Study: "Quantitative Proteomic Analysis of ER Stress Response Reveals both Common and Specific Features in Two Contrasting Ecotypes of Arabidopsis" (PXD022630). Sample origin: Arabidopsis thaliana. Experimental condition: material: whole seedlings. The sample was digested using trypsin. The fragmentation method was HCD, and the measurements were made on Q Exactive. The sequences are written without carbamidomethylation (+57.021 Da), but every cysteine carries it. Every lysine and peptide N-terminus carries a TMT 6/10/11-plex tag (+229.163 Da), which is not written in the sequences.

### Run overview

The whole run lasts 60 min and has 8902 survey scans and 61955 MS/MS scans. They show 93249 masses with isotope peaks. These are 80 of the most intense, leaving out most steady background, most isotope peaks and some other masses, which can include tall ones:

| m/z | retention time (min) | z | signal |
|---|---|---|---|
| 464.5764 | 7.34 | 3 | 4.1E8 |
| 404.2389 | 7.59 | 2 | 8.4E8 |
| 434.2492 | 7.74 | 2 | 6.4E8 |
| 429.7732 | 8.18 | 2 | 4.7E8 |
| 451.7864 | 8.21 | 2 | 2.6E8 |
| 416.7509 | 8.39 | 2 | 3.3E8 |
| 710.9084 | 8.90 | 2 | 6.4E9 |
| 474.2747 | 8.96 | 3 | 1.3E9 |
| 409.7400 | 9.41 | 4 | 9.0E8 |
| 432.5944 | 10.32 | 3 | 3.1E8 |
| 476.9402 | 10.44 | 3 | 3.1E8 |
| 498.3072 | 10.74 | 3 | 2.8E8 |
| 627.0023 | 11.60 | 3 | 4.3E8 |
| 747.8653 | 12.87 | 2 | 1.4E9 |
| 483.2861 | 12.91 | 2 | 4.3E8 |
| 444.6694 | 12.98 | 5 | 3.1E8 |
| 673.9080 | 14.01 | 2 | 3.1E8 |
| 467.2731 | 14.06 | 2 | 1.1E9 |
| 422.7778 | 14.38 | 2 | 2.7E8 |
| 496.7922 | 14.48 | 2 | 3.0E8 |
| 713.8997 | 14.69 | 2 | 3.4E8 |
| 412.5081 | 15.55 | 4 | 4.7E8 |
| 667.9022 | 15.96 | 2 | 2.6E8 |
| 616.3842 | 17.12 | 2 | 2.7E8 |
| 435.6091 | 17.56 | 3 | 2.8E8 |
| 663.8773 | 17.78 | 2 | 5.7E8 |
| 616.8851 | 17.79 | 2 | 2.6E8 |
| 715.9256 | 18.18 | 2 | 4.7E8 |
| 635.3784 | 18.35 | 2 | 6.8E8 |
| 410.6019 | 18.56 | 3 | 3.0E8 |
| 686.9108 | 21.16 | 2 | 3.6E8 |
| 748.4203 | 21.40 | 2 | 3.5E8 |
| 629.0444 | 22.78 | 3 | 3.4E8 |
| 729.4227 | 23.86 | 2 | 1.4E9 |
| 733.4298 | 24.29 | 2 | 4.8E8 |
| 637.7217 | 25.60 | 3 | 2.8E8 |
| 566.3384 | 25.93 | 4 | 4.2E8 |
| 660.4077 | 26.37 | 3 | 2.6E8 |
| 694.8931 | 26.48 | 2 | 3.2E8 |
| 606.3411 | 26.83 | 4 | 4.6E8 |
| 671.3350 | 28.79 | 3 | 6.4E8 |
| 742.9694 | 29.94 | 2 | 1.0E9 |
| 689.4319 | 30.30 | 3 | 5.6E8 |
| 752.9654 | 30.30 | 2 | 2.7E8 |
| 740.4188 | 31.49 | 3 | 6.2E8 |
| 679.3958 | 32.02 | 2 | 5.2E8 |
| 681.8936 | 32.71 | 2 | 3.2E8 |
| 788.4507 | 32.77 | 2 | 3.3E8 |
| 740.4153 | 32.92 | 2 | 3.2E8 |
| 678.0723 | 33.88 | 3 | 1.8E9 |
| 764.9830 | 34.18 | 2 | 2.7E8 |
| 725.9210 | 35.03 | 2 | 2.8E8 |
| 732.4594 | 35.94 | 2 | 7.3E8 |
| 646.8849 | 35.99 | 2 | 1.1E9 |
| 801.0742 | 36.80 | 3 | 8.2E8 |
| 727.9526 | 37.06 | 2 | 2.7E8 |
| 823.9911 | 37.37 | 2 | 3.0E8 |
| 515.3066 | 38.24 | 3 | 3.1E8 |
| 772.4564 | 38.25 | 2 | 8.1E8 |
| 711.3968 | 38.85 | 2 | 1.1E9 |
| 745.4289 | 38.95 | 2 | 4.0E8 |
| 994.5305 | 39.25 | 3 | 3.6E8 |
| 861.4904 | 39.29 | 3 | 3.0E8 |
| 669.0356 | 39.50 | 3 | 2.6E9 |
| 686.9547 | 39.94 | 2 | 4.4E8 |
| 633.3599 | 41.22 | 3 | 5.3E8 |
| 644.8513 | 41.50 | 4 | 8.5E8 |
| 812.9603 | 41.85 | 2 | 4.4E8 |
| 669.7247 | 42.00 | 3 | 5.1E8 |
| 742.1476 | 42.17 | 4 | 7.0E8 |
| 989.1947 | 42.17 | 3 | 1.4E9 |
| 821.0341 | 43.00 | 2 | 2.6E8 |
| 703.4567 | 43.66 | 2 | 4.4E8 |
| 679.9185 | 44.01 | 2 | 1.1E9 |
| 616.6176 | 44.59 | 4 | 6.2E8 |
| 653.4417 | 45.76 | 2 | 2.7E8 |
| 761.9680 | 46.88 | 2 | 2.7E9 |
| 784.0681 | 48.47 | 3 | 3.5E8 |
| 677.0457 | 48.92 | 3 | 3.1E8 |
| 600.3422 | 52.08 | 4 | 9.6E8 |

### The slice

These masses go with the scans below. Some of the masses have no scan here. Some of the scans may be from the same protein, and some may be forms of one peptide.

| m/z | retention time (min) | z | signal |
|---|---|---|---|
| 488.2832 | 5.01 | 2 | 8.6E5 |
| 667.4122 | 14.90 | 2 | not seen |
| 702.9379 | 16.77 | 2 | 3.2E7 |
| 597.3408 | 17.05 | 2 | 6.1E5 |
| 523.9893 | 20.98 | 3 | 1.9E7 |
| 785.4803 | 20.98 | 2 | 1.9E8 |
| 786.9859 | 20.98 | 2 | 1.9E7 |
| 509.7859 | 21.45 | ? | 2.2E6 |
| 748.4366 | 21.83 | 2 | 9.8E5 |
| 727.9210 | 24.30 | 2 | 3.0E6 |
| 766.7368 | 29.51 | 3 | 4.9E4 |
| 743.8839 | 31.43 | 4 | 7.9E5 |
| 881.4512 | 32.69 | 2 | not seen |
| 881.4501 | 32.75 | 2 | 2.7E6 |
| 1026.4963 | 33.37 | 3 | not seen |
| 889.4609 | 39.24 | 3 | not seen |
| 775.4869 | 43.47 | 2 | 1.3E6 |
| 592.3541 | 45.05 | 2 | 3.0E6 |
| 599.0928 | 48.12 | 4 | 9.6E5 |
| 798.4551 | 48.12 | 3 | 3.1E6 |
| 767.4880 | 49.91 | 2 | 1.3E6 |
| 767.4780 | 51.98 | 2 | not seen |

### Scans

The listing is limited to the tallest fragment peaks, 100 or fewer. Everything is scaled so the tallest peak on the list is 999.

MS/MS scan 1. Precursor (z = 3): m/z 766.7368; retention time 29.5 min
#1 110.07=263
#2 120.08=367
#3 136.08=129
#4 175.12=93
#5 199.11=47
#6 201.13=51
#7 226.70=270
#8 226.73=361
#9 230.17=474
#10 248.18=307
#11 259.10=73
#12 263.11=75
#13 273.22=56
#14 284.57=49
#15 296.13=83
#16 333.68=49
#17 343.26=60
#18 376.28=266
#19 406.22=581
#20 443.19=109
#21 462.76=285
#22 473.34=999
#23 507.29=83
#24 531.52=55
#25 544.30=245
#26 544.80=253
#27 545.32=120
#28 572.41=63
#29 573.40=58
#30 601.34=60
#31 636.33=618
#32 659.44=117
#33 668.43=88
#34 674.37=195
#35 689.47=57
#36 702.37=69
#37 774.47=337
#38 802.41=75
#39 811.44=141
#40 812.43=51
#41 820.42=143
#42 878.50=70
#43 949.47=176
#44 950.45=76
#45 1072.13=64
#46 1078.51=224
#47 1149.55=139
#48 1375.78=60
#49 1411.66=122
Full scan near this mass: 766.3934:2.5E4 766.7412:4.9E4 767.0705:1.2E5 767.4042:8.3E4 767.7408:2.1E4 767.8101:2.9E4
Assigned peaks: 120.08 (immonium F), 136.08 (immonium Y), 230.17 (intact tag), 259.10 (internal-EE), 263.11 (internal-FD), 376.28 (y1+), 443.19 (internal-EPSE), 473.34 (y2+), 507.29 (b2+), 572.41 (y3+), 636.33 (b3+), 659.44 (y4+), 774.47 (y5+), 802.41 (b5-H2O+), 820.42 (b5+), 949.47 (b6+), 1078.51 (b7+), 1149.55 (b8+), 1411.66 (b10+)
Interpretation: NYEPSEEAFDIN[+0.9840]SVPK [high]
From: Coatomer subunit gamma (At4g34450, Q0WW26)

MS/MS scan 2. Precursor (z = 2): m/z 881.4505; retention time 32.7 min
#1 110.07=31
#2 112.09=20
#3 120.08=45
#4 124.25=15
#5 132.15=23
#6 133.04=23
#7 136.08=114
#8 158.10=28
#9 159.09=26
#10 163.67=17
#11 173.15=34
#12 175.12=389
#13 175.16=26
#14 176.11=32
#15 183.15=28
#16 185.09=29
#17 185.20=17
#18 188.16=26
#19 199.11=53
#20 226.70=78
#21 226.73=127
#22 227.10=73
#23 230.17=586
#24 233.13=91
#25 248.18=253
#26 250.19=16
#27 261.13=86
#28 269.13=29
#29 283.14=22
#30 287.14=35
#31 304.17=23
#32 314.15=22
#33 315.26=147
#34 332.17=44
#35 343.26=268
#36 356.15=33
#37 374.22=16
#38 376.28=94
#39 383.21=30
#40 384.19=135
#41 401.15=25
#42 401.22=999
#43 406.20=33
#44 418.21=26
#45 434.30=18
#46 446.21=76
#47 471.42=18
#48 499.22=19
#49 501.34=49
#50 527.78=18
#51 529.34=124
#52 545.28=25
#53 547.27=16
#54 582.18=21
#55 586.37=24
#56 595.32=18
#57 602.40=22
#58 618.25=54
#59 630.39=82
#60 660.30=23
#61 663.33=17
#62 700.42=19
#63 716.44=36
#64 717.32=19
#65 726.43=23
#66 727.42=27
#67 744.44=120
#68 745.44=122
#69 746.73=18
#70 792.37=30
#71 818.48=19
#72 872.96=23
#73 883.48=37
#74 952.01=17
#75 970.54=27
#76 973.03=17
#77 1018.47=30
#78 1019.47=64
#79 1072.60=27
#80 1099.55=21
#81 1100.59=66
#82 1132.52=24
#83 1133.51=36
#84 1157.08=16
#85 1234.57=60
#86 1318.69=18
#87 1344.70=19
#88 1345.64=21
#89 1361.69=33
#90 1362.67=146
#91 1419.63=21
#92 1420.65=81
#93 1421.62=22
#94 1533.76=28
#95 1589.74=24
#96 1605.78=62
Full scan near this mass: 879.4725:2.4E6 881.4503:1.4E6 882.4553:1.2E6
Assigned peaks: 112.09 (immonium R-NH3), 120.08 (immonium F), 158.10 (y1-NH3+), 159.09 (immonium W), 175.12 (y1+), 199.11 (internal-PE-CO), 227.10 (internal-PE), 230.17 (intact tag), 287.14 (y2-NH3+), 304.17 (y2+), 315.26 (a1+), 343.26 (b1+), 356.15 (internal-PEE), 383.21 (y3-H2O+), 384.19 (y3-NH3+), 401.22 (y3+), 499.22 (y4-NH3+), 501.34 (a2+), 529.34 (b2+), 602.40 (a3+), 618.25 (internal-PEEFD), 630.39 (b3+), 663.33 (y5+), 716.44 (a4+), 726.43 (b4-H2O+), 727.42 (b4-NH3+), 744.44 (b4+), 792.37 (y6+), 970.54 (b6+), 1018.47 (y8+), 1099.55 (b7+), 1132.52 (y9+), 1361.69 (b9+), 1419.63 (y11+)
Interpretation: LWTNPEEFDPER [very high]
From: Cytochrome P450 71B20 (CYP71B20, Q9LTM3)

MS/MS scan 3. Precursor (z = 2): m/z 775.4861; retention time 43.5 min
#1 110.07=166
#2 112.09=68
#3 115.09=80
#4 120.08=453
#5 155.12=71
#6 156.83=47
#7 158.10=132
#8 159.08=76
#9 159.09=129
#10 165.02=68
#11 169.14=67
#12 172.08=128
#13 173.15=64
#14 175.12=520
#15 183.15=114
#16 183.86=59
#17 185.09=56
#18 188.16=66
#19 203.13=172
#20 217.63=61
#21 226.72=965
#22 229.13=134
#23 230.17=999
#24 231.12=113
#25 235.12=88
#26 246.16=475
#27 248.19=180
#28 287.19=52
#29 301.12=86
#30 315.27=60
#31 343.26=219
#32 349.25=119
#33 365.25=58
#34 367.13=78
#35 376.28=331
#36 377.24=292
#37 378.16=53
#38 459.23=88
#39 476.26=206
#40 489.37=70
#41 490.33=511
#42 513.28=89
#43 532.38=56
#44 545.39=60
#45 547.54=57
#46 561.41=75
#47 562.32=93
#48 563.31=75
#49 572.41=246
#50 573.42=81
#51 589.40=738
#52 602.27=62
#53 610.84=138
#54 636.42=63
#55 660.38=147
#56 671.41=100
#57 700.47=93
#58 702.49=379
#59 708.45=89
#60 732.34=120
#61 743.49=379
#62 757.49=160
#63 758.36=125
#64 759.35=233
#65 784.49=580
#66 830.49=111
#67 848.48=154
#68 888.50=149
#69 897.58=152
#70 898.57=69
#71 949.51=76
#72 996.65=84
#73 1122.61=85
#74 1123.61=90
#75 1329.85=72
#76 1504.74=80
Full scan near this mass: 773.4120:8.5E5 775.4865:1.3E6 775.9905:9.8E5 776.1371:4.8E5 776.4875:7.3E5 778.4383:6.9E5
Assigned peaks: 120.08 (immonium F), 230.17 (intact tag), 349.25 (a1+), 376.28 (y1+), 377.24 (b1+), 489.37 (y2+), 490.33 (b2+), 561.41 (a3+), 572.41 (y3-CH4SO+), 573.42 (y3-CH4SO+ 13C), 589.40 (b3+), 636.42 (y3+), 702.49 (b4+), 743.49 (precursor-CH4SO++), 784.49 (y5-CH4SO+), 830.49 (y5-H2O+), 848.48 (y5+), 897.58 (y6-CH4SO+), 898.57 (y6-CH4SO+ 13C), 996.65 (y7-CH4SO+)
Interpretation: FLVIPDM[+15.9949]LK [very high]
From: Small nuclear ribonucleoprotein SmD3a (SMD3A, Q9S7E6)

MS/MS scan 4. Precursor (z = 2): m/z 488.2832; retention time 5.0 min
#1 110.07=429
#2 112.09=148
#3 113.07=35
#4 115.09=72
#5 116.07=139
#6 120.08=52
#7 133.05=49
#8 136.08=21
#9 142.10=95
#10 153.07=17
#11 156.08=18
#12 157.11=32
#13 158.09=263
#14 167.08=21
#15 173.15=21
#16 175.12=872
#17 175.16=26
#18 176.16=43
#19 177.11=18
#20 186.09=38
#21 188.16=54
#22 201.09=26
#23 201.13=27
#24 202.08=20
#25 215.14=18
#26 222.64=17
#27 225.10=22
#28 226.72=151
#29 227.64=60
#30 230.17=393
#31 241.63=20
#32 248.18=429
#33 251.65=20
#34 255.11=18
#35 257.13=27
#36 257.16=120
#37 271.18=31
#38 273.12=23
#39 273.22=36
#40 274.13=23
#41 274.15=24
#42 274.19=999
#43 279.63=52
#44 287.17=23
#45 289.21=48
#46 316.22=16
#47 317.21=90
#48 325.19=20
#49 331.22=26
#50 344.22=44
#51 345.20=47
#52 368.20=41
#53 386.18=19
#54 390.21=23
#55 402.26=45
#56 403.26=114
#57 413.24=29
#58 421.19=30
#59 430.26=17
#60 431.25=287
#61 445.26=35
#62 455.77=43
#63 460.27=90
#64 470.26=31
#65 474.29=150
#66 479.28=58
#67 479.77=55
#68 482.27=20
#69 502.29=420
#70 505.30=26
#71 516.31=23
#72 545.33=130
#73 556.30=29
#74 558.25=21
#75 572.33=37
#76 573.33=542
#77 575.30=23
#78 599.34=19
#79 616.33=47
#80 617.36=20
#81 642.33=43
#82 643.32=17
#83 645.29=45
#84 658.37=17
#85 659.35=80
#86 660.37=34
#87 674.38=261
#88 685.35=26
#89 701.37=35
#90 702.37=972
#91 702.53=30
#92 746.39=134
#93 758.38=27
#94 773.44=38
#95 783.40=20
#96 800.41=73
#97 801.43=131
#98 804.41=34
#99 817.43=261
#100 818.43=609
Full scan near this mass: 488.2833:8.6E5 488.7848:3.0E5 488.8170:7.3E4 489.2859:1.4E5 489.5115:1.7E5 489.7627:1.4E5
Assigned peaks: 112.09 (immonium R-NH3), 157.11 (y1-H2O+), 158.09 (y1-NH3+), 175.12 (y1+), 186.09 (internal-NA), 201.09 (internal-AE), 230.17 (intact tag), 257.13 (internal-NAA), 257.16 (y2-NH3+), 274.19 (y2+), 289.21 (a1+), 317.21 (b1+), 386.18 (internal-NAAE), 403.26 (a2+), 413.24 (b2-H2O+), 431.25 (b2+), 474.29 (a3+), 479.28 (precursor-H2O++), 479.77 (precursor-NH3++), 502.29 (b3+), 545.33 (a4+), 556.30 (b4-NH3+), 573.33 (b4+), 642.33 (y6-NH3+), 659.35 (y6+), 660.37 (y6+ 13C), 674.38 (a5+), 685.35 (b5-NH3+), 702.37 (b5+)
Interpretation: SNAAEVR [very high]
From: Defective in cullin neddylation protein (At3g12760, Q9LTV9)

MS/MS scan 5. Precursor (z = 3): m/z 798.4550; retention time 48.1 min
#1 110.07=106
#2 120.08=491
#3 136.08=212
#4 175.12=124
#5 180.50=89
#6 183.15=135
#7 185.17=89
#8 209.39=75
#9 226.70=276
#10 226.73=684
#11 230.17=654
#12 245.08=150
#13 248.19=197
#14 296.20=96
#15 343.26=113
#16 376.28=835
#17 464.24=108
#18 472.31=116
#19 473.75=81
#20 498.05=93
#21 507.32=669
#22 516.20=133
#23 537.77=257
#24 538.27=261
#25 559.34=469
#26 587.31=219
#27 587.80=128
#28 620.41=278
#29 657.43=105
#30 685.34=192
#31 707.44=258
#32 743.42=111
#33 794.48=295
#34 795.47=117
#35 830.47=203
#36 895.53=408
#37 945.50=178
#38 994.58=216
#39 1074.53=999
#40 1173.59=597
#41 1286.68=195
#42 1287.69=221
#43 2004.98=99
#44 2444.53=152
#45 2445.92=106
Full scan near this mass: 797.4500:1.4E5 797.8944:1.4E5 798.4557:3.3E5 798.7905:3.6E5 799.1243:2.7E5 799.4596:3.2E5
Assigned peaks: 230.17 (intact tag), 245.08 (internal-DE), 376.28 (y1+), 472.31 (b2+), 507.32 (y2+), 516.20 (internal-PSSDE), 559.34 (b3+), 620.41 (y3+), 707.44 (y4+), 743.42 (b5+), 794.48 (y5+), 795.47 (y5+ 13C), 830.47 (b6+), 895.53 (y6+), 945.50 (b7+), 994.58 (y7+), 1074.53 (b8+), 1173.59 (b9+), 1286.68 (b10+), 1287.69 (b10+ 13C)
Interpretation: ELSPSSDEVIIVTSSLMK [very high]
From: Coatomer subunit gamma (At4g34450, Q0WW26)

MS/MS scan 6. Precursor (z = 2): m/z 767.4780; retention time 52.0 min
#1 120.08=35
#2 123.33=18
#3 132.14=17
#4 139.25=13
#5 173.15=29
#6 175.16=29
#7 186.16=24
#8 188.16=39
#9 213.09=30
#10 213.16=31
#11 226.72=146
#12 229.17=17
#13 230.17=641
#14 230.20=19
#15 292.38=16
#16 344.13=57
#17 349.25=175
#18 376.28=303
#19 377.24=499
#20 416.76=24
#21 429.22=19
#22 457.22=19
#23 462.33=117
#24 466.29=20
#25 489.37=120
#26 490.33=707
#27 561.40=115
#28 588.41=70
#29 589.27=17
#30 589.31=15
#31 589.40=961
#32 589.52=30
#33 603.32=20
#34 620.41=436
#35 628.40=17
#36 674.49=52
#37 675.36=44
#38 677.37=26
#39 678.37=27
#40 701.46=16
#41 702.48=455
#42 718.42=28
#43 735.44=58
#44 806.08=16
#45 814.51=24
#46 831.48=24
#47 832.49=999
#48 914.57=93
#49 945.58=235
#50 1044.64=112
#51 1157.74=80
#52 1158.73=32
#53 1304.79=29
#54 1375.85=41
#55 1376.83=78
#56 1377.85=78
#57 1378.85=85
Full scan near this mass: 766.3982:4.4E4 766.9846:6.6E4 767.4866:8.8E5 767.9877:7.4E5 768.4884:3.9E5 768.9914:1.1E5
Compared with scan 3, the neutral mass is about 16.02 Da lighter. Shared peaks include that scan's b1+, b2+, b3+, b4+, y1+ and y2+. Shifted by that mass: scan 3's y3+ to 620.41.
Assigned peaks: 120.08 (immonium F), 213.09 (internal-PD), 213.16 (internal-LV), 230.17 (intact tag), 344.13 (internal-PDM), 349.25 (a1+), 376.28 (y1+), 377.24 (b1+), 416.76 (y5++), 457.22 (internal-IPDM), 462.33 (a2+), 489.37 (y2+), 490.33 (b2+), 561.40 (a3+), 589.40 (b3+), 620.41 (y3+), 674.49 (a4+), 702.48 (b4+), 718.42 (y4-NH3+), 735.44 (y4+), 832.49 (y5+), 914.57 (b6+), 945.58 (y6+), 1044.64 (y7+), 1157.74 (y8+), 1158.73 (y8+ 13C)
Interpretation: FLVIPDMLK [high]
From: Small nuclear ribonucleoprotein SmD3a (SMD3A, Q9S7E6)

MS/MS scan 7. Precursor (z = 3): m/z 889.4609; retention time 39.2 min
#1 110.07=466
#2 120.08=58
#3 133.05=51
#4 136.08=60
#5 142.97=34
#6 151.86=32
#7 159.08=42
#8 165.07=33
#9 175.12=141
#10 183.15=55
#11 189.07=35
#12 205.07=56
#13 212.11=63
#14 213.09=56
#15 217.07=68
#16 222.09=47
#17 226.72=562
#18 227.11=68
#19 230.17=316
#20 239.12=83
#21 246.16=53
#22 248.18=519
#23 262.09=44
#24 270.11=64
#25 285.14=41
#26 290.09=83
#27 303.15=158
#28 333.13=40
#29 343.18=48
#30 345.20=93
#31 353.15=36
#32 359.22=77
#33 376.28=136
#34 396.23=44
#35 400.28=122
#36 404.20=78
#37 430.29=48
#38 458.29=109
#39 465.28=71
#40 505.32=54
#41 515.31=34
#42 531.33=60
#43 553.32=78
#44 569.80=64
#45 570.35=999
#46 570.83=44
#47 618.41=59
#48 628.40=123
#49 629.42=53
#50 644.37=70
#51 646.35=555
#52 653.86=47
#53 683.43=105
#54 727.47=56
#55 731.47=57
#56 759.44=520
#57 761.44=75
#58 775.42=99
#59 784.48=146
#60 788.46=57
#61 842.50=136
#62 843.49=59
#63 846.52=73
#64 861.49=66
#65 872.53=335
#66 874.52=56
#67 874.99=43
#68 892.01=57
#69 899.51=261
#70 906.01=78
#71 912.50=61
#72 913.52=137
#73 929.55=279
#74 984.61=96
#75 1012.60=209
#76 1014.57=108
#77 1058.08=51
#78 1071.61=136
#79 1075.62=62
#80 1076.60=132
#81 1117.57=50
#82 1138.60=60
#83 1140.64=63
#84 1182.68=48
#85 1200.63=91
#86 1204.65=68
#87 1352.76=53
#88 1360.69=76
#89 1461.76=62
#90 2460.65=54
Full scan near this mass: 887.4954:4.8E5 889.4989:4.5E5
Assigned peaks: 133.05 (immonium C(cam)), 159.08 (internal-GT), 175.12 (y1+), 205.07 (internal-GM[+15.9949]), 230.17 (intact tag), 246.16 (y2+), 262.09 (internal-TC), 290.09 (internal-CE), 333.13 (internal-GM[+15.9949]Q), 343.18 (y3-NH3+), 396.23 (internal-PLNA), 400.28 (b2+), 531.33 (b3+), 553.32 (y5-NH3+), 570.35 (y5+), 646.35 (b4+), 683.43 (y6+), 759.44 (b5+), 784.48 (y7+), 872.53 (b6+), 913.52 (y8+), 929.55 (b7+), 1012.60 (b8-CH4SO+), 1014.57 (y9+), 1071.61 (y10+), 1076.60 (b8+), 1140.64 (b9-CH4SO+), 1200.63 (y11+), 1204.65 (b9+), 1360.69 (y12+)
Interpretation: AVMDLLGM[+15.9949]QTCEGTETIPLNAR isolated at M+1 [very high]
From: Coatomer subunit gamma (At4g34450, Q0WW26)

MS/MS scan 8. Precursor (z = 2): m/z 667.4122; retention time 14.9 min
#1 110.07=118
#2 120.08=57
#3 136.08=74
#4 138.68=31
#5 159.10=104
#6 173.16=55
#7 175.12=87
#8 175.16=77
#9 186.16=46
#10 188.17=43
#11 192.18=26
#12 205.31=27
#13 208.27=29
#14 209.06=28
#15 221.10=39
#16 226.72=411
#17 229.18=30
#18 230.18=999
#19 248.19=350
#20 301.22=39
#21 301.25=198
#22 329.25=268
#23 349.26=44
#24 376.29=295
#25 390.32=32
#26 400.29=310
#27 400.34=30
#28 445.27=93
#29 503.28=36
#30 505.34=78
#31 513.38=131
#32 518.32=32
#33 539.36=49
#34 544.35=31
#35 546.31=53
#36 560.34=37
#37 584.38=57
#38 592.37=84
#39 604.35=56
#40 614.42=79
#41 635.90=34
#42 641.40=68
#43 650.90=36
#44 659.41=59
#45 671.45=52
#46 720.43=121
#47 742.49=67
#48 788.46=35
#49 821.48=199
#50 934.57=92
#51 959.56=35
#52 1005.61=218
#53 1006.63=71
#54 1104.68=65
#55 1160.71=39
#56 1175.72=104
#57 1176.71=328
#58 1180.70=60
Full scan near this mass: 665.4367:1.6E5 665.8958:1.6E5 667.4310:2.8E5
Assigned peaks: 230.18 (intact tag), 301.25 (a1+), 329.25 (b1+), 376.29 (y1+), 400.29 (b2+), 505.34 (y2+), 513.38 (b3+), 592.37 (y3+), 614.42 (b4+), 671.45 (b5+), 720.43 (y5+), 742.49 (b6+), 821.48 (y6+), 934.57 (y7+), 1005.61 (y8+), 1006.63 (y8+ 13C)
Interpretation: VAITGASEK [high]
From: Defective in cullin neddylation protein (At3g12760, Q9LTV9)

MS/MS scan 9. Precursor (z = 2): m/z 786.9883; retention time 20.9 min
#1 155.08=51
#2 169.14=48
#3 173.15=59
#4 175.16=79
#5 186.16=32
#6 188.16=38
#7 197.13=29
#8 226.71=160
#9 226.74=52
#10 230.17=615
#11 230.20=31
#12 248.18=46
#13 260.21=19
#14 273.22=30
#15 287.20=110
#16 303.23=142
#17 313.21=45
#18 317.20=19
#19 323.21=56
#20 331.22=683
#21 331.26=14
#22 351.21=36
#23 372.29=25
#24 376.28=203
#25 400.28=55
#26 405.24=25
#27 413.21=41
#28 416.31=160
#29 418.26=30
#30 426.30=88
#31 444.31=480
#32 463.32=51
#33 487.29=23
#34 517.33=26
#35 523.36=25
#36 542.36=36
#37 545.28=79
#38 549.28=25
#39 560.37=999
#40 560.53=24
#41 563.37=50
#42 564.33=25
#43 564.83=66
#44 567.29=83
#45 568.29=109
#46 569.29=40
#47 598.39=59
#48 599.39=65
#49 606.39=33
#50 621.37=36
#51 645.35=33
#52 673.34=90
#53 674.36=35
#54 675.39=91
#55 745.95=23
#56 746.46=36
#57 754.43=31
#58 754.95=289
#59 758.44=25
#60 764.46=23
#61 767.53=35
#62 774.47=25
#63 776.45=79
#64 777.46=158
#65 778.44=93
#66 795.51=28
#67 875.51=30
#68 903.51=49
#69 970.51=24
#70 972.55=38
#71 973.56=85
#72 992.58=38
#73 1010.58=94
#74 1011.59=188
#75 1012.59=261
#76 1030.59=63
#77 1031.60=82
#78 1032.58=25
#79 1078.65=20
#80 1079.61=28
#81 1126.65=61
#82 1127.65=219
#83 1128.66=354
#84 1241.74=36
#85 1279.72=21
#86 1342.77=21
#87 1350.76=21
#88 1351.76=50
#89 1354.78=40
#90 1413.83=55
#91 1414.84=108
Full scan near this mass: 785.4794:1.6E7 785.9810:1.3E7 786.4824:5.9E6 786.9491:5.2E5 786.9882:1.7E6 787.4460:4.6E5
Assigned peaks: 155.08 (internal-PG), 169.14 (internal-PV-CO), 197.13 (internal-PV), 230.17 (intact tag), 303.23 (a1+), 331.22 (b1+), 351.21 (internal-PGPV), 376.28 (y1+), 413.21 (internal-PVTD), 416.31 (a2+), 426.30 (b2-H2O+), 444.31 (b2+), 463.32 (y2+), 523.36 (b3-H2O+), 542.36 (y3-H2O+), 560.37 (y3+), 567.29 (internal-PGPVTD), 568.29 (internal-PGPVTD 13C), 569.29 (internal-PGPVTD 13C2), 598.39 (b4+), 599.39 (b4+ 13C), 675.39 (y4+), 758.44 (y5-H2O+), 776.45 (y5+), 777.46 (y5+ 13C), 875.51 (y6+), 972.55 (y7+), 973.56 (y7+ 13C), 992.58 (b8-H2O+), 1010.58 (b8+), 1011.59 (y8-H2O+), 1012.59 (y8-H2O+ 13C), 1126.65 (y9+), 1127.65 (y9+ 13C), 1128.66 (y9+ 13C2)
Interpretation: TLPGPVTDPSK isolated at M+3 [very high]
From: Glutamine synthetase cytosolic isozyme 1-2 (GLN1-2, Q8LCE1) (or a close relative)

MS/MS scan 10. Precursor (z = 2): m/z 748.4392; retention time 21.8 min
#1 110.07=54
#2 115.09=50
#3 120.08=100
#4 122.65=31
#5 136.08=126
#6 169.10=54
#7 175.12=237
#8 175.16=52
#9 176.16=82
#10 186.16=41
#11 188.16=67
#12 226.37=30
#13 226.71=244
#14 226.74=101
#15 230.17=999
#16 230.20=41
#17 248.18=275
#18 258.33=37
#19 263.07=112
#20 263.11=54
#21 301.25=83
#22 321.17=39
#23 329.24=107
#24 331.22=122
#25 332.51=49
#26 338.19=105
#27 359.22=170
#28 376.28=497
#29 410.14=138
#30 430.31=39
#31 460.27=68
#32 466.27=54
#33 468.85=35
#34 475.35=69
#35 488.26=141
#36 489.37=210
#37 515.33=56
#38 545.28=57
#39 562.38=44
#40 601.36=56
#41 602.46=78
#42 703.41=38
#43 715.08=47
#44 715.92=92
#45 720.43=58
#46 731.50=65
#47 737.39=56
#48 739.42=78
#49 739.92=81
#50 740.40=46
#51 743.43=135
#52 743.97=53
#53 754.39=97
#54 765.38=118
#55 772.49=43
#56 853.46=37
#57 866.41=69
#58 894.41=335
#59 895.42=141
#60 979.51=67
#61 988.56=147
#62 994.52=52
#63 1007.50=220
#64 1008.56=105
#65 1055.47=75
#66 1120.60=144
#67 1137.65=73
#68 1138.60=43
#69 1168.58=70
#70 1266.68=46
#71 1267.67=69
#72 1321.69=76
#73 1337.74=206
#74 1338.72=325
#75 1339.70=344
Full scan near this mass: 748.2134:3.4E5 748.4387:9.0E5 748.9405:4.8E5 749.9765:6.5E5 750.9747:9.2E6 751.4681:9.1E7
Assigned peaks: 136.08 (immonium Y), 230.17 (intact tag), 331.22 (a1+), 359.22 (b1+), 376.28 (y1+), 460.27 (a2+), 488.26 (b2+), 489.37 (y2+), 545.28 (b3+), 602.46 (y3+), 731.50 (y4+), 737.39 (a5+), 739.42 (precursor-H2O++), 739.92 (precursor-NH3++), 765.38 (b5+), 866.41 (a6+), 894.41 (b6+), 895.42 (b6+ 13C), 979.51 (a7+), 1007.50 (b7+), 1120.60 (b8+), 1137.65 (y8+)
Interpretation: EEGGYEIIK [very high]
From: Glutamine synthetase cytosolic isozyme 1-2 (GLN1-2, Q8LCE1) (or a close relative)

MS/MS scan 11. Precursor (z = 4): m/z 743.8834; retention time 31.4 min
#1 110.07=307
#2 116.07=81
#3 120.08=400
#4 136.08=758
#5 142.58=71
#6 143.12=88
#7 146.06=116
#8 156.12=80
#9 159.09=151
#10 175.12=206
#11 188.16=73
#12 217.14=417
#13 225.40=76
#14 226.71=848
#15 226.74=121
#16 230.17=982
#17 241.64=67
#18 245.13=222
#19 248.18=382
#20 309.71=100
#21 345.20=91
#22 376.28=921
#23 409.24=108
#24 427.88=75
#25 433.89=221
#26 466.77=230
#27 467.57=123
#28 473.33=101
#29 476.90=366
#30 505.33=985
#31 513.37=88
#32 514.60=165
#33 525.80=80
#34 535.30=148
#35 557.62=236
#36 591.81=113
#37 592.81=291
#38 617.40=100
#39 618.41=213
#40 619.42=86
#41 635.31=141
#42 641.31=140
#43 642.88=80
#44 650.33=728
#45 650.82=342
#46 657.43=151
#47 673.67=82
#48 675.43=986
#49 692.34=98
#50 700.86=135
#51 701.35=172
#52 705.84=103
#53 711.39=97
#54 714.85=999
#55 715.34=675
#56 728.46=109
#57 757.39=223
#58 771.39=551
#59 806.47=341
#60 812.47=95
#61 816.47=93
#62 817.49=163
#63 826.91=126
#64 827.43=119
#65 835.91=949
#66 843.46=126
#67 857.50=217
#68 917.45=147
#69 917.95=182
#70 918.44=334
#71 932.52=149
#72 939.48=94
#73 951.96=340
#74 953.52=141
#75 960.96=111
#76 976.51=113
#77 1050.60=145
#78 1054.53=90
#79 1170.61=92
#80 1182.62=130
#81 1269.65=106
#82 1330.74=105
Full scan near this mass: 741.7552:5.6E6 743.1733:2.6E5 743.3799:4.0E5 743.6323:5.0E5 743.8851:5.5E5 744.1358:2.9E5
Assigned peaks: 110.07 (immonium H), 120.08 (immonium F), 136.08 (immonium Y), 217.14 (internal-PF-CO), 230.17 (intact tag), 245.13 (internal-PF), 309.71 (y3++), 376.28 (y1+), 409.24 (b3++), 433.89 (b7+++), 466.77 (b4++), 476.90 (b8+++), 505.33 (y2+), 514.60 (b9+++), 525.80 (y7++), 535.30 (b5++), 557.62 (b10+++), 592.81 (b6++), 618.41 (y3+), 619.42 (y3+ 13C), 641.31 (b7-H2O++), 650.33 (b7++), 650.82 (b7++ 13C), 657.43 (y4-H2O+), 675.43 (y4+), 705.84 (b8-H2O++), 714.85 (b8++), 715.34 (b8++ 13C), 771.39 (b9++), 806.47 (y5+), 817.49 (b3+), 826.91 (b10-H2O++), 827.43 (y12-H2O++), 835.91 (b10++), 917.45 (b11++), 917.95 (b11++ 13C), 918.44 (b11++ 13C2), 932.52 (b4+), 951.96 (b12-H2O++), 953.52 (y6+), 960.96 (b12++), 1050.60 (y7+)
Interpretation: KDDDHDDELEYSPFMGIEK isolated at M+2 [very high]
From: Coatomer subunit gamma (At4g34450, Q0WW26)

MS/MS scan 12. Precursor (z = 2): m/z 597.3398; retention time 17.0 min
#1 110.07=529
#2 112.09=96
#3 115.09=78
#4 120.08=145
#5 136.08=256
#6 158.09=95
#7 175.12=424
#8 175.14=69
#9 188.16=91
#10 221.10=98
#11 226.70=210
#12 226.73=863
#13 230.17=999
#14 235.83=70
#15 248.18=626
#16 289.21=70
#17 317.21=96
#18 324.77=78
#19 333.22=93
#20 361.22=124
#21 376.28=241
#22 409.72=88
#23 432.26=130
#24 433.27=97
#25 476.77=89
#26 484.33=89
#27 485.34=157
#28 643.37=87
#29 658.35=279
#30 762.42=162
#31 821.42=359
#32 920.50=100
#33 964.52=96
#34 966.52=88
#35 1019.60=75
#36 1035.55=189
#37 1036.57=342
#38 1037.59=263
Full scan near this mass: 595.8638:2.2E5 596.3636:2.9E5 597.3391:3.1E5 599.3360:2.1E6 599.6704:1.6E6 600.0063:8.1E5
Assigned peaks: 112.09 (immonium R-NH3), 136.08 (immonium Y), 158.09 (y1-NH3+), 175.12 (y1+), 230.17 (intact tag), 333.22 (a1+), 361.22 (b1+), 432.26 (b2+), 658.35 (b4+), 762.42 (y6+), 821.42 (b5+), 920.50 (b6+)
Interpretation: MAPEYVVR [high]
From: Cysteine-rich receptor-like protein kinase 3 (CRK3, Q9CAL2) (or a close relative)

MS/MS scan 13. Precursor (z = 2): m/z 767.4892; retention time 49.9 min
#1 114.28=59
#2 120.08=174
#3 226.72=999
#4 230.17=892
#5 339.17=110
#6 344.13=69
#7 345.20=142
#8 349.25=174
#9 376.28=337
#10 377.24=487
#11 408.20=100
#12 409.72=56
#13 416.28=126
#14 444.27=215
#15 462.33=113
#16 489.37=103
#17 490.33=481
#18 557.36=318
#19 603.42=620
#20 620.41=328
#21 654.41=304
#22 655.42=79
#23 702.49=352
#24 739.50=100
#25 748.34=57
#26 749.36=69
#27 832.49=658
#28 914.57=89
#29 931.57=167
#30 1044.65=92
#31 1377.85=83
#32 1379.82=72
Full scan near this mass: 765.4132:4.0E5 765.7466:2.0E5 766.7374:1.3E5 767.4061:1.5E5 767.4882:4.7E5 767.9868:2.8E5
Same precursor as scan 6, but 2 min earlier. Shared peaks include that scan's b2+, b4+, b6+, y1+, y2+, y3+, y5+ and y7+.
Assigned peaks: 120.08 (immonium F), 230.17 (intact tag), 344.13 (internal-PDM), 349.25 (a1+), 376.28 (y1+), 377.24 (b1+), 462.33 (a2+), 489.37 (y2+), 490.33 (b2+), 620.41 (y3+), 702.49 (b4+), 832.49 (y5+), 914.57 (b6+), 1044.65 (y7+)
Interpretation: FLVIPDMLK [low] or FLIVPDMLK [low]
The order of two neighbouring residues is in doubt.
From: Small nuclear ribonucleoprotein SmD3a (SMD3A, Q9S7E6), if the peptide is right

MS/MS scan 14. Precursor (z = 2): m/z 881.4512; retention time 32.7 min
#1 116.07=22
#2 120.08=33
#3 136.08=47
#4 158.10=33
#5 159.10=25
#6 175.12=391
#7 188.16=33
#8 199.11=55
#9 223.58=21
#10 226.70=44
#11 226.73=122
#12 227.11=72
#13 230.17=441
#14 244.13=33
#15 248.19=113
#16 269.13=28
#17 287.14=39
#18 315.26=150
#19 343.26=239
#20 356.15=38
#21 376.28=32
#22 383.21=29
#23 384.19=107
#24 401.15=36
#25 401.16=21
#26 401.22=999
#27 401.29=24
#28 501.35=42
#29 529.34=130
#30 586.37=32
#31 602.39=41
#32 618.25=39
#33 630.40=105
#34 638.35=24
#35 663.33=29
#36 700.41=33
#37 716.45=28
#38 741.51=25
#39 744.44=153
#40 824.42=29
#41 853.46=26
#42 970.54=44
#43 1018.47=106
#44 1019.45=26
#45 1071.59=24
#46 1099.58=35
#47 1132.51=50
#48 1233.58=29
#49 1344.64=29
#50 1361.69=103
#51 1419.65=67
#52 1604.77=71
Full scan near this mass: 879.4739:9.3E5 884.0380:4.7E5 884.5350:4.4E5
Same precursor as scan 2 and at about the same time. Shared peaks include that scan's b7+, b9+, y1+, y3+, y5+, y8+, y9+ and y11+.
Assigned peaks: 120.08 (immonium F), 158.10 (y1-NH3+), 159.10 (immonium W), 175.12 (y1+), 199.11 (internal-PE-CO), 227.11 (internal-PE), 230.17 (intact tag), 287.14 (y2-NH3+), 315.26 (a1+), 343.26 (b1+), 356.15 (internal-PEE), 383.21 (y3-H2O+), 384.19 (y3-NH3+), 401.22 (y3+), 501.35 (a2+), 529.34 (b2+), 602.39 (a3+), 618.25 (internal-PEEFD), 630.40 (b3+), 663.33 (y5+), 716.45 (a4+), 744.44 (b4+), 970.54 (b6+), 1018.47 (y8+), 1071.59 (a7+), 1099.58 (b7+), 1132.51 (y9+), 1233.58 (y10+), 1344.64 (b9-NH3+), 1361.69 (b9+), 1419.65 (y11+)
Interpretation: LWTNPEEFDPER [very high]
From: Cytochrome P450 71B20 (CYP71B20, Q9LTM3)

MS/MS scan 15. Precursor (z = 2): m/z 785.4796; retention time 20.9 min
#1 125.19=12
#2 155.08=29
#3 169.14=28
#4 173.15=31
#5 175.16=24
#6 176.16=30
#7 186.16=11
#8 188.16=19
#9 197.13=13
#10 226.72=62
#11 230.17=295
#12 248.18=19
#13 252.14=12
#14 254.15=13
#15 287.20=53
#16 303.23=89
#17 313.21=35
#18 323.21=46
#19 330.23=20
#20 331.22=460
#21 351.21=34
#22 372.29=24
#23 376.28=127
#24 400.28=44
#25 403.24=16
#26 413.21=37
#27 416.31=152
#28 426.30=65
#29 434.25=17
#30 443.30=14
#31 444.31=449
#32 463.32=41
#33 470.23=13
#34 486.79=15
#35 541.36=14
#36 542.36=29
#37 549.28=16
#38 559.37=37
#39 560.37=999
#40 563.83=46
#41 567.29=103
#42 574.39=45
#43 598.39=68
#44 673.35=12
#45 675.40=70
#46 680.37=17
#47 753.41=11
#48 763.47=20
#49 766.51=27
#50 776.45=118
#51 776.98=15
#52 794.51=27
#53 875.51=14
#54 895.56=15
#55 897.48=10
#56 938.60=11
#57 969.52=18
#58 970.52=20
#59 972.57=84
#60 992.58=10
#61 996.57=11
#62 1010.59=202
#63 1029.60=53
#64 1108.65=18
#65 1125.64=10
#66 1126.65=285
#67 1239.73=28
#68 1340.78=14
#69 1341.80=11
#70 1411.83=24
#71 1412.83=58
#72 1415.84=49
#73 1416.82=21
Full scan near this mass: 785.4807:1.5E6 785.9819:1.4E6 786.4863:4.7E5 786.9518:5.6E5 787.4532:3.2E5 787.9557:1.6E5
Assigned peaks: 155.08 (internal-PG), 169.14 (internal-PV-CO), 197.13 (internal-PV), 230.17 (intact tag), 252.14 (internal-PGP), 254.15 (internal-GPV), 303.23 (a1+), 331.22 (b1+), 351.21 (internal-PGPV), 376.28 (y1+), 413.21 (internal-PVTD), 416.31 (a2+), 426.30 (b2-H2O+), 444.31 (b2+), 463.32 (y2+), 486.79 (y7++), 541.36 (b3+), 542.36 (y3-H2O+), 560.37 (y3+), 563.83 (y9++), 567.29 (internal-PGPVTD), 598.39 (b4+), 675.40 (y4+), 766.51 (a6+), 776.45 (y5+), 794.51 (b6+), 895.56 (b7+), 972.57 (y7+), 992.58 (b8-H2O+), 1010.59 (b8+), 1029.60 (y8+), 1126.65 (y9+), 1239.73 (y10+)
Interpretation: TLPGPVTDPSK [very high]
From: Glutamine synthetase cytosolic isozyme 1-2 (GLN1-2, Q8LCE1) (or a close relative)

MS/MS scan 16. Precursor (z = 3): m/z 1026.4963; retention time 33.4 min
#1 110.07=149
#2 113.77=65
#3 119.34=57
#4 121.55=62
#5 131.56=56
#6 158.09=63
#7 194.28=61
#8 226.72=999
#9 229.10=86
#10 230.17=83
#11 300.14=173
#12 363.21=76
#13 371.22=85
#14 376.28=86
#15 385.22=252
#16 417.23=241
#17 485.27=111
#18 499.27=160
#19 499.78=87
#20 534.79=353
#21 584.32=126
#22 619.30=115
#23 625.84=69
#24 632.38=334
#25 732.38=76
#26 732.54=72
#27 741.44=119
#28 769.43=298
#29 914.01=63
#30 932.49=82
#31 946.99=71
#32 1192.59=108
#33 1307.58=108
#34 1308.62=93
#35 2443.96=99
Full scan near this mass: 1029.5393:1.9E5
Assigned peaks: 110.07 (immonium H), 158.09 (y1-NH3+), 229.10 (internal-PM), 230.17 (intact tag), 300.14 (internal-PMA), 385.22 (b5++), 417.23 (y3+), 499.27 (b7++), 534.79 (b8++), 584.32 (b9++), 619.30 (y5+), 625.84 (b10-H2O++), 632.38 (b4+), 732.38 (y6+), 741.44 (a5+), 769.43 (b5+), 932.49 (y8+), 1192.59 (y10+), 1307.58 (y11+)
Interpretation: VAMTHPMAVTN[+0.9840]CNIDMESLISDQNR [low] or VAMTHPMAVTNCN[+0.9840]IDMESLISDQNR [very low] or VAMTHPMAVTNCNIDMESLISDQNR isolated at M+1 [very low]
The 1 Da shift has two readings: isotope or deamidation.
From: Coatomer subunit gamma (At4g34450, Q0WW26)

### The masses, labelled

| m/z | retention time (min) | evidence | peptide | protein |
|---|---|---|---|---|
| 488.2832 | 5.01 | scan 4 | SNAAEVR | Defective in cullin neddylation protein (Q9LTV9) |
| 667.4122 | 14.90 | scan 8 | VAITGASEK | Defective in cullin neddylation protein (Q9LTV9) |
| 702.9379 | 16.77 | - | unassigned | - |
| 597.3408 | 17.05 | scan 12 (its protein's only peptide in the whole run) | MAPEYVVR | CRK3 (or a close relative) (rests on one peptide) |
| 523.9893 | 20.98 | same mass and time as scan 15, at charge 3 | TLPGPVTDPSK | GLN1-2 (or a close relative) |
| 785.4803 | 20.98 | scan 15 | TLPGPVTDPSK | GLN1-2 (or a close relative) |
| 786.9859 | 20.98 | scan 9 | TLPGPVTDPSK isolated at M+3 | GLN1-2 (or a close relative) |
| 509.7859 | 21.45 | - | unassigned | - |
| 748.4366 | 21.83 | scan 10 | EEGGYEIIK | GLN1-2 (or a close relative) |
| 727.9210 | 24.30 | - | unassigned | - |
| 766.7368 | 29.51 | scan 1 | NYEPSEEAFDIN[+0.9840]SVPK | At4g34450 |
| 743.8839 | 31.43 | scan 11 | KDDDHDDELEYSPFMGIEK isolated at M+2 | At4g34450 |
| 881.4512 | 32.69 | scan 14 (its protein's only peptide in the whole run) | LWTNPEEFDPER | CYP71B20 (rests on one peptide) |
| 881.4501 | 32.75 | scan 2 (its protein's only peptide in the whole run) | LWTNPEEFDPER | CYP71B20 (rests on one peptide) |
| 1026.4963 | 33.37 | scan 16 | VAMTHPMAVTN[+0.9840]CNIDMESLISDQNR (uncertain) | At4g34450 |
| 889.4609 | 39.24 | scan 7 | AVMDLLGM[+15.9949]QTCEGTETIPLNAR isolated at M+1 | At4g34450 |
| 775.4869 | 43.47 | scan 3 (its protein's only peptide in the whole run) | FLVIPDM[+15.9949]LK | SMD3A (rests on one peptide) |
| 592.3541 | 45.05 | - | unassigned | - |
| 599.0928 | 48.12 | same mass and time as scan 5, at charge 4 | ELSPSSDEVIIVTSSLMK | At4g34450 |
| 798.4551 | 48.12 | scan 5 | ELSPSSDEVIIVTSSLMK | At4g34450 |
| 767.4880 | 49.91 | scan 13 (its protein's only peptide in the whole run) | FLVIPDMLK (uncertain) | SMD3A, if the peptide is right (rests on one peptide) |
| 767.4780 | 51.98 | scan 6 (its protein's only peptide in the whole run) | FLVIPDMLK | SMD3A (rests on one peptide) |

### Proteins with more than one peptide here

- Scans 1, 5, 7, 11 and 16: 5 peptides of Coatomer subunit gamma (At4g34450, Q0WW26). These scans cover residues 8-26, 96-113, 319-343, 573-588 and 811-832 of its 886 residues.
- Scans 4 and 8: 2 peptides of Defective in cullin neddylation protein (At3g12760, Q9LTV9). These scans cover residues 16-24 and 52-58 of its 250 residues.
- Scans 9, 10 and 15: 2 peptides of Glutamine synthetase cytosolic isozyme 1-2 (GLN1-2, Q8LCE1). These scans cover residues 39-49 and 259-267 of its 356 residues. Each could also come from a close relative.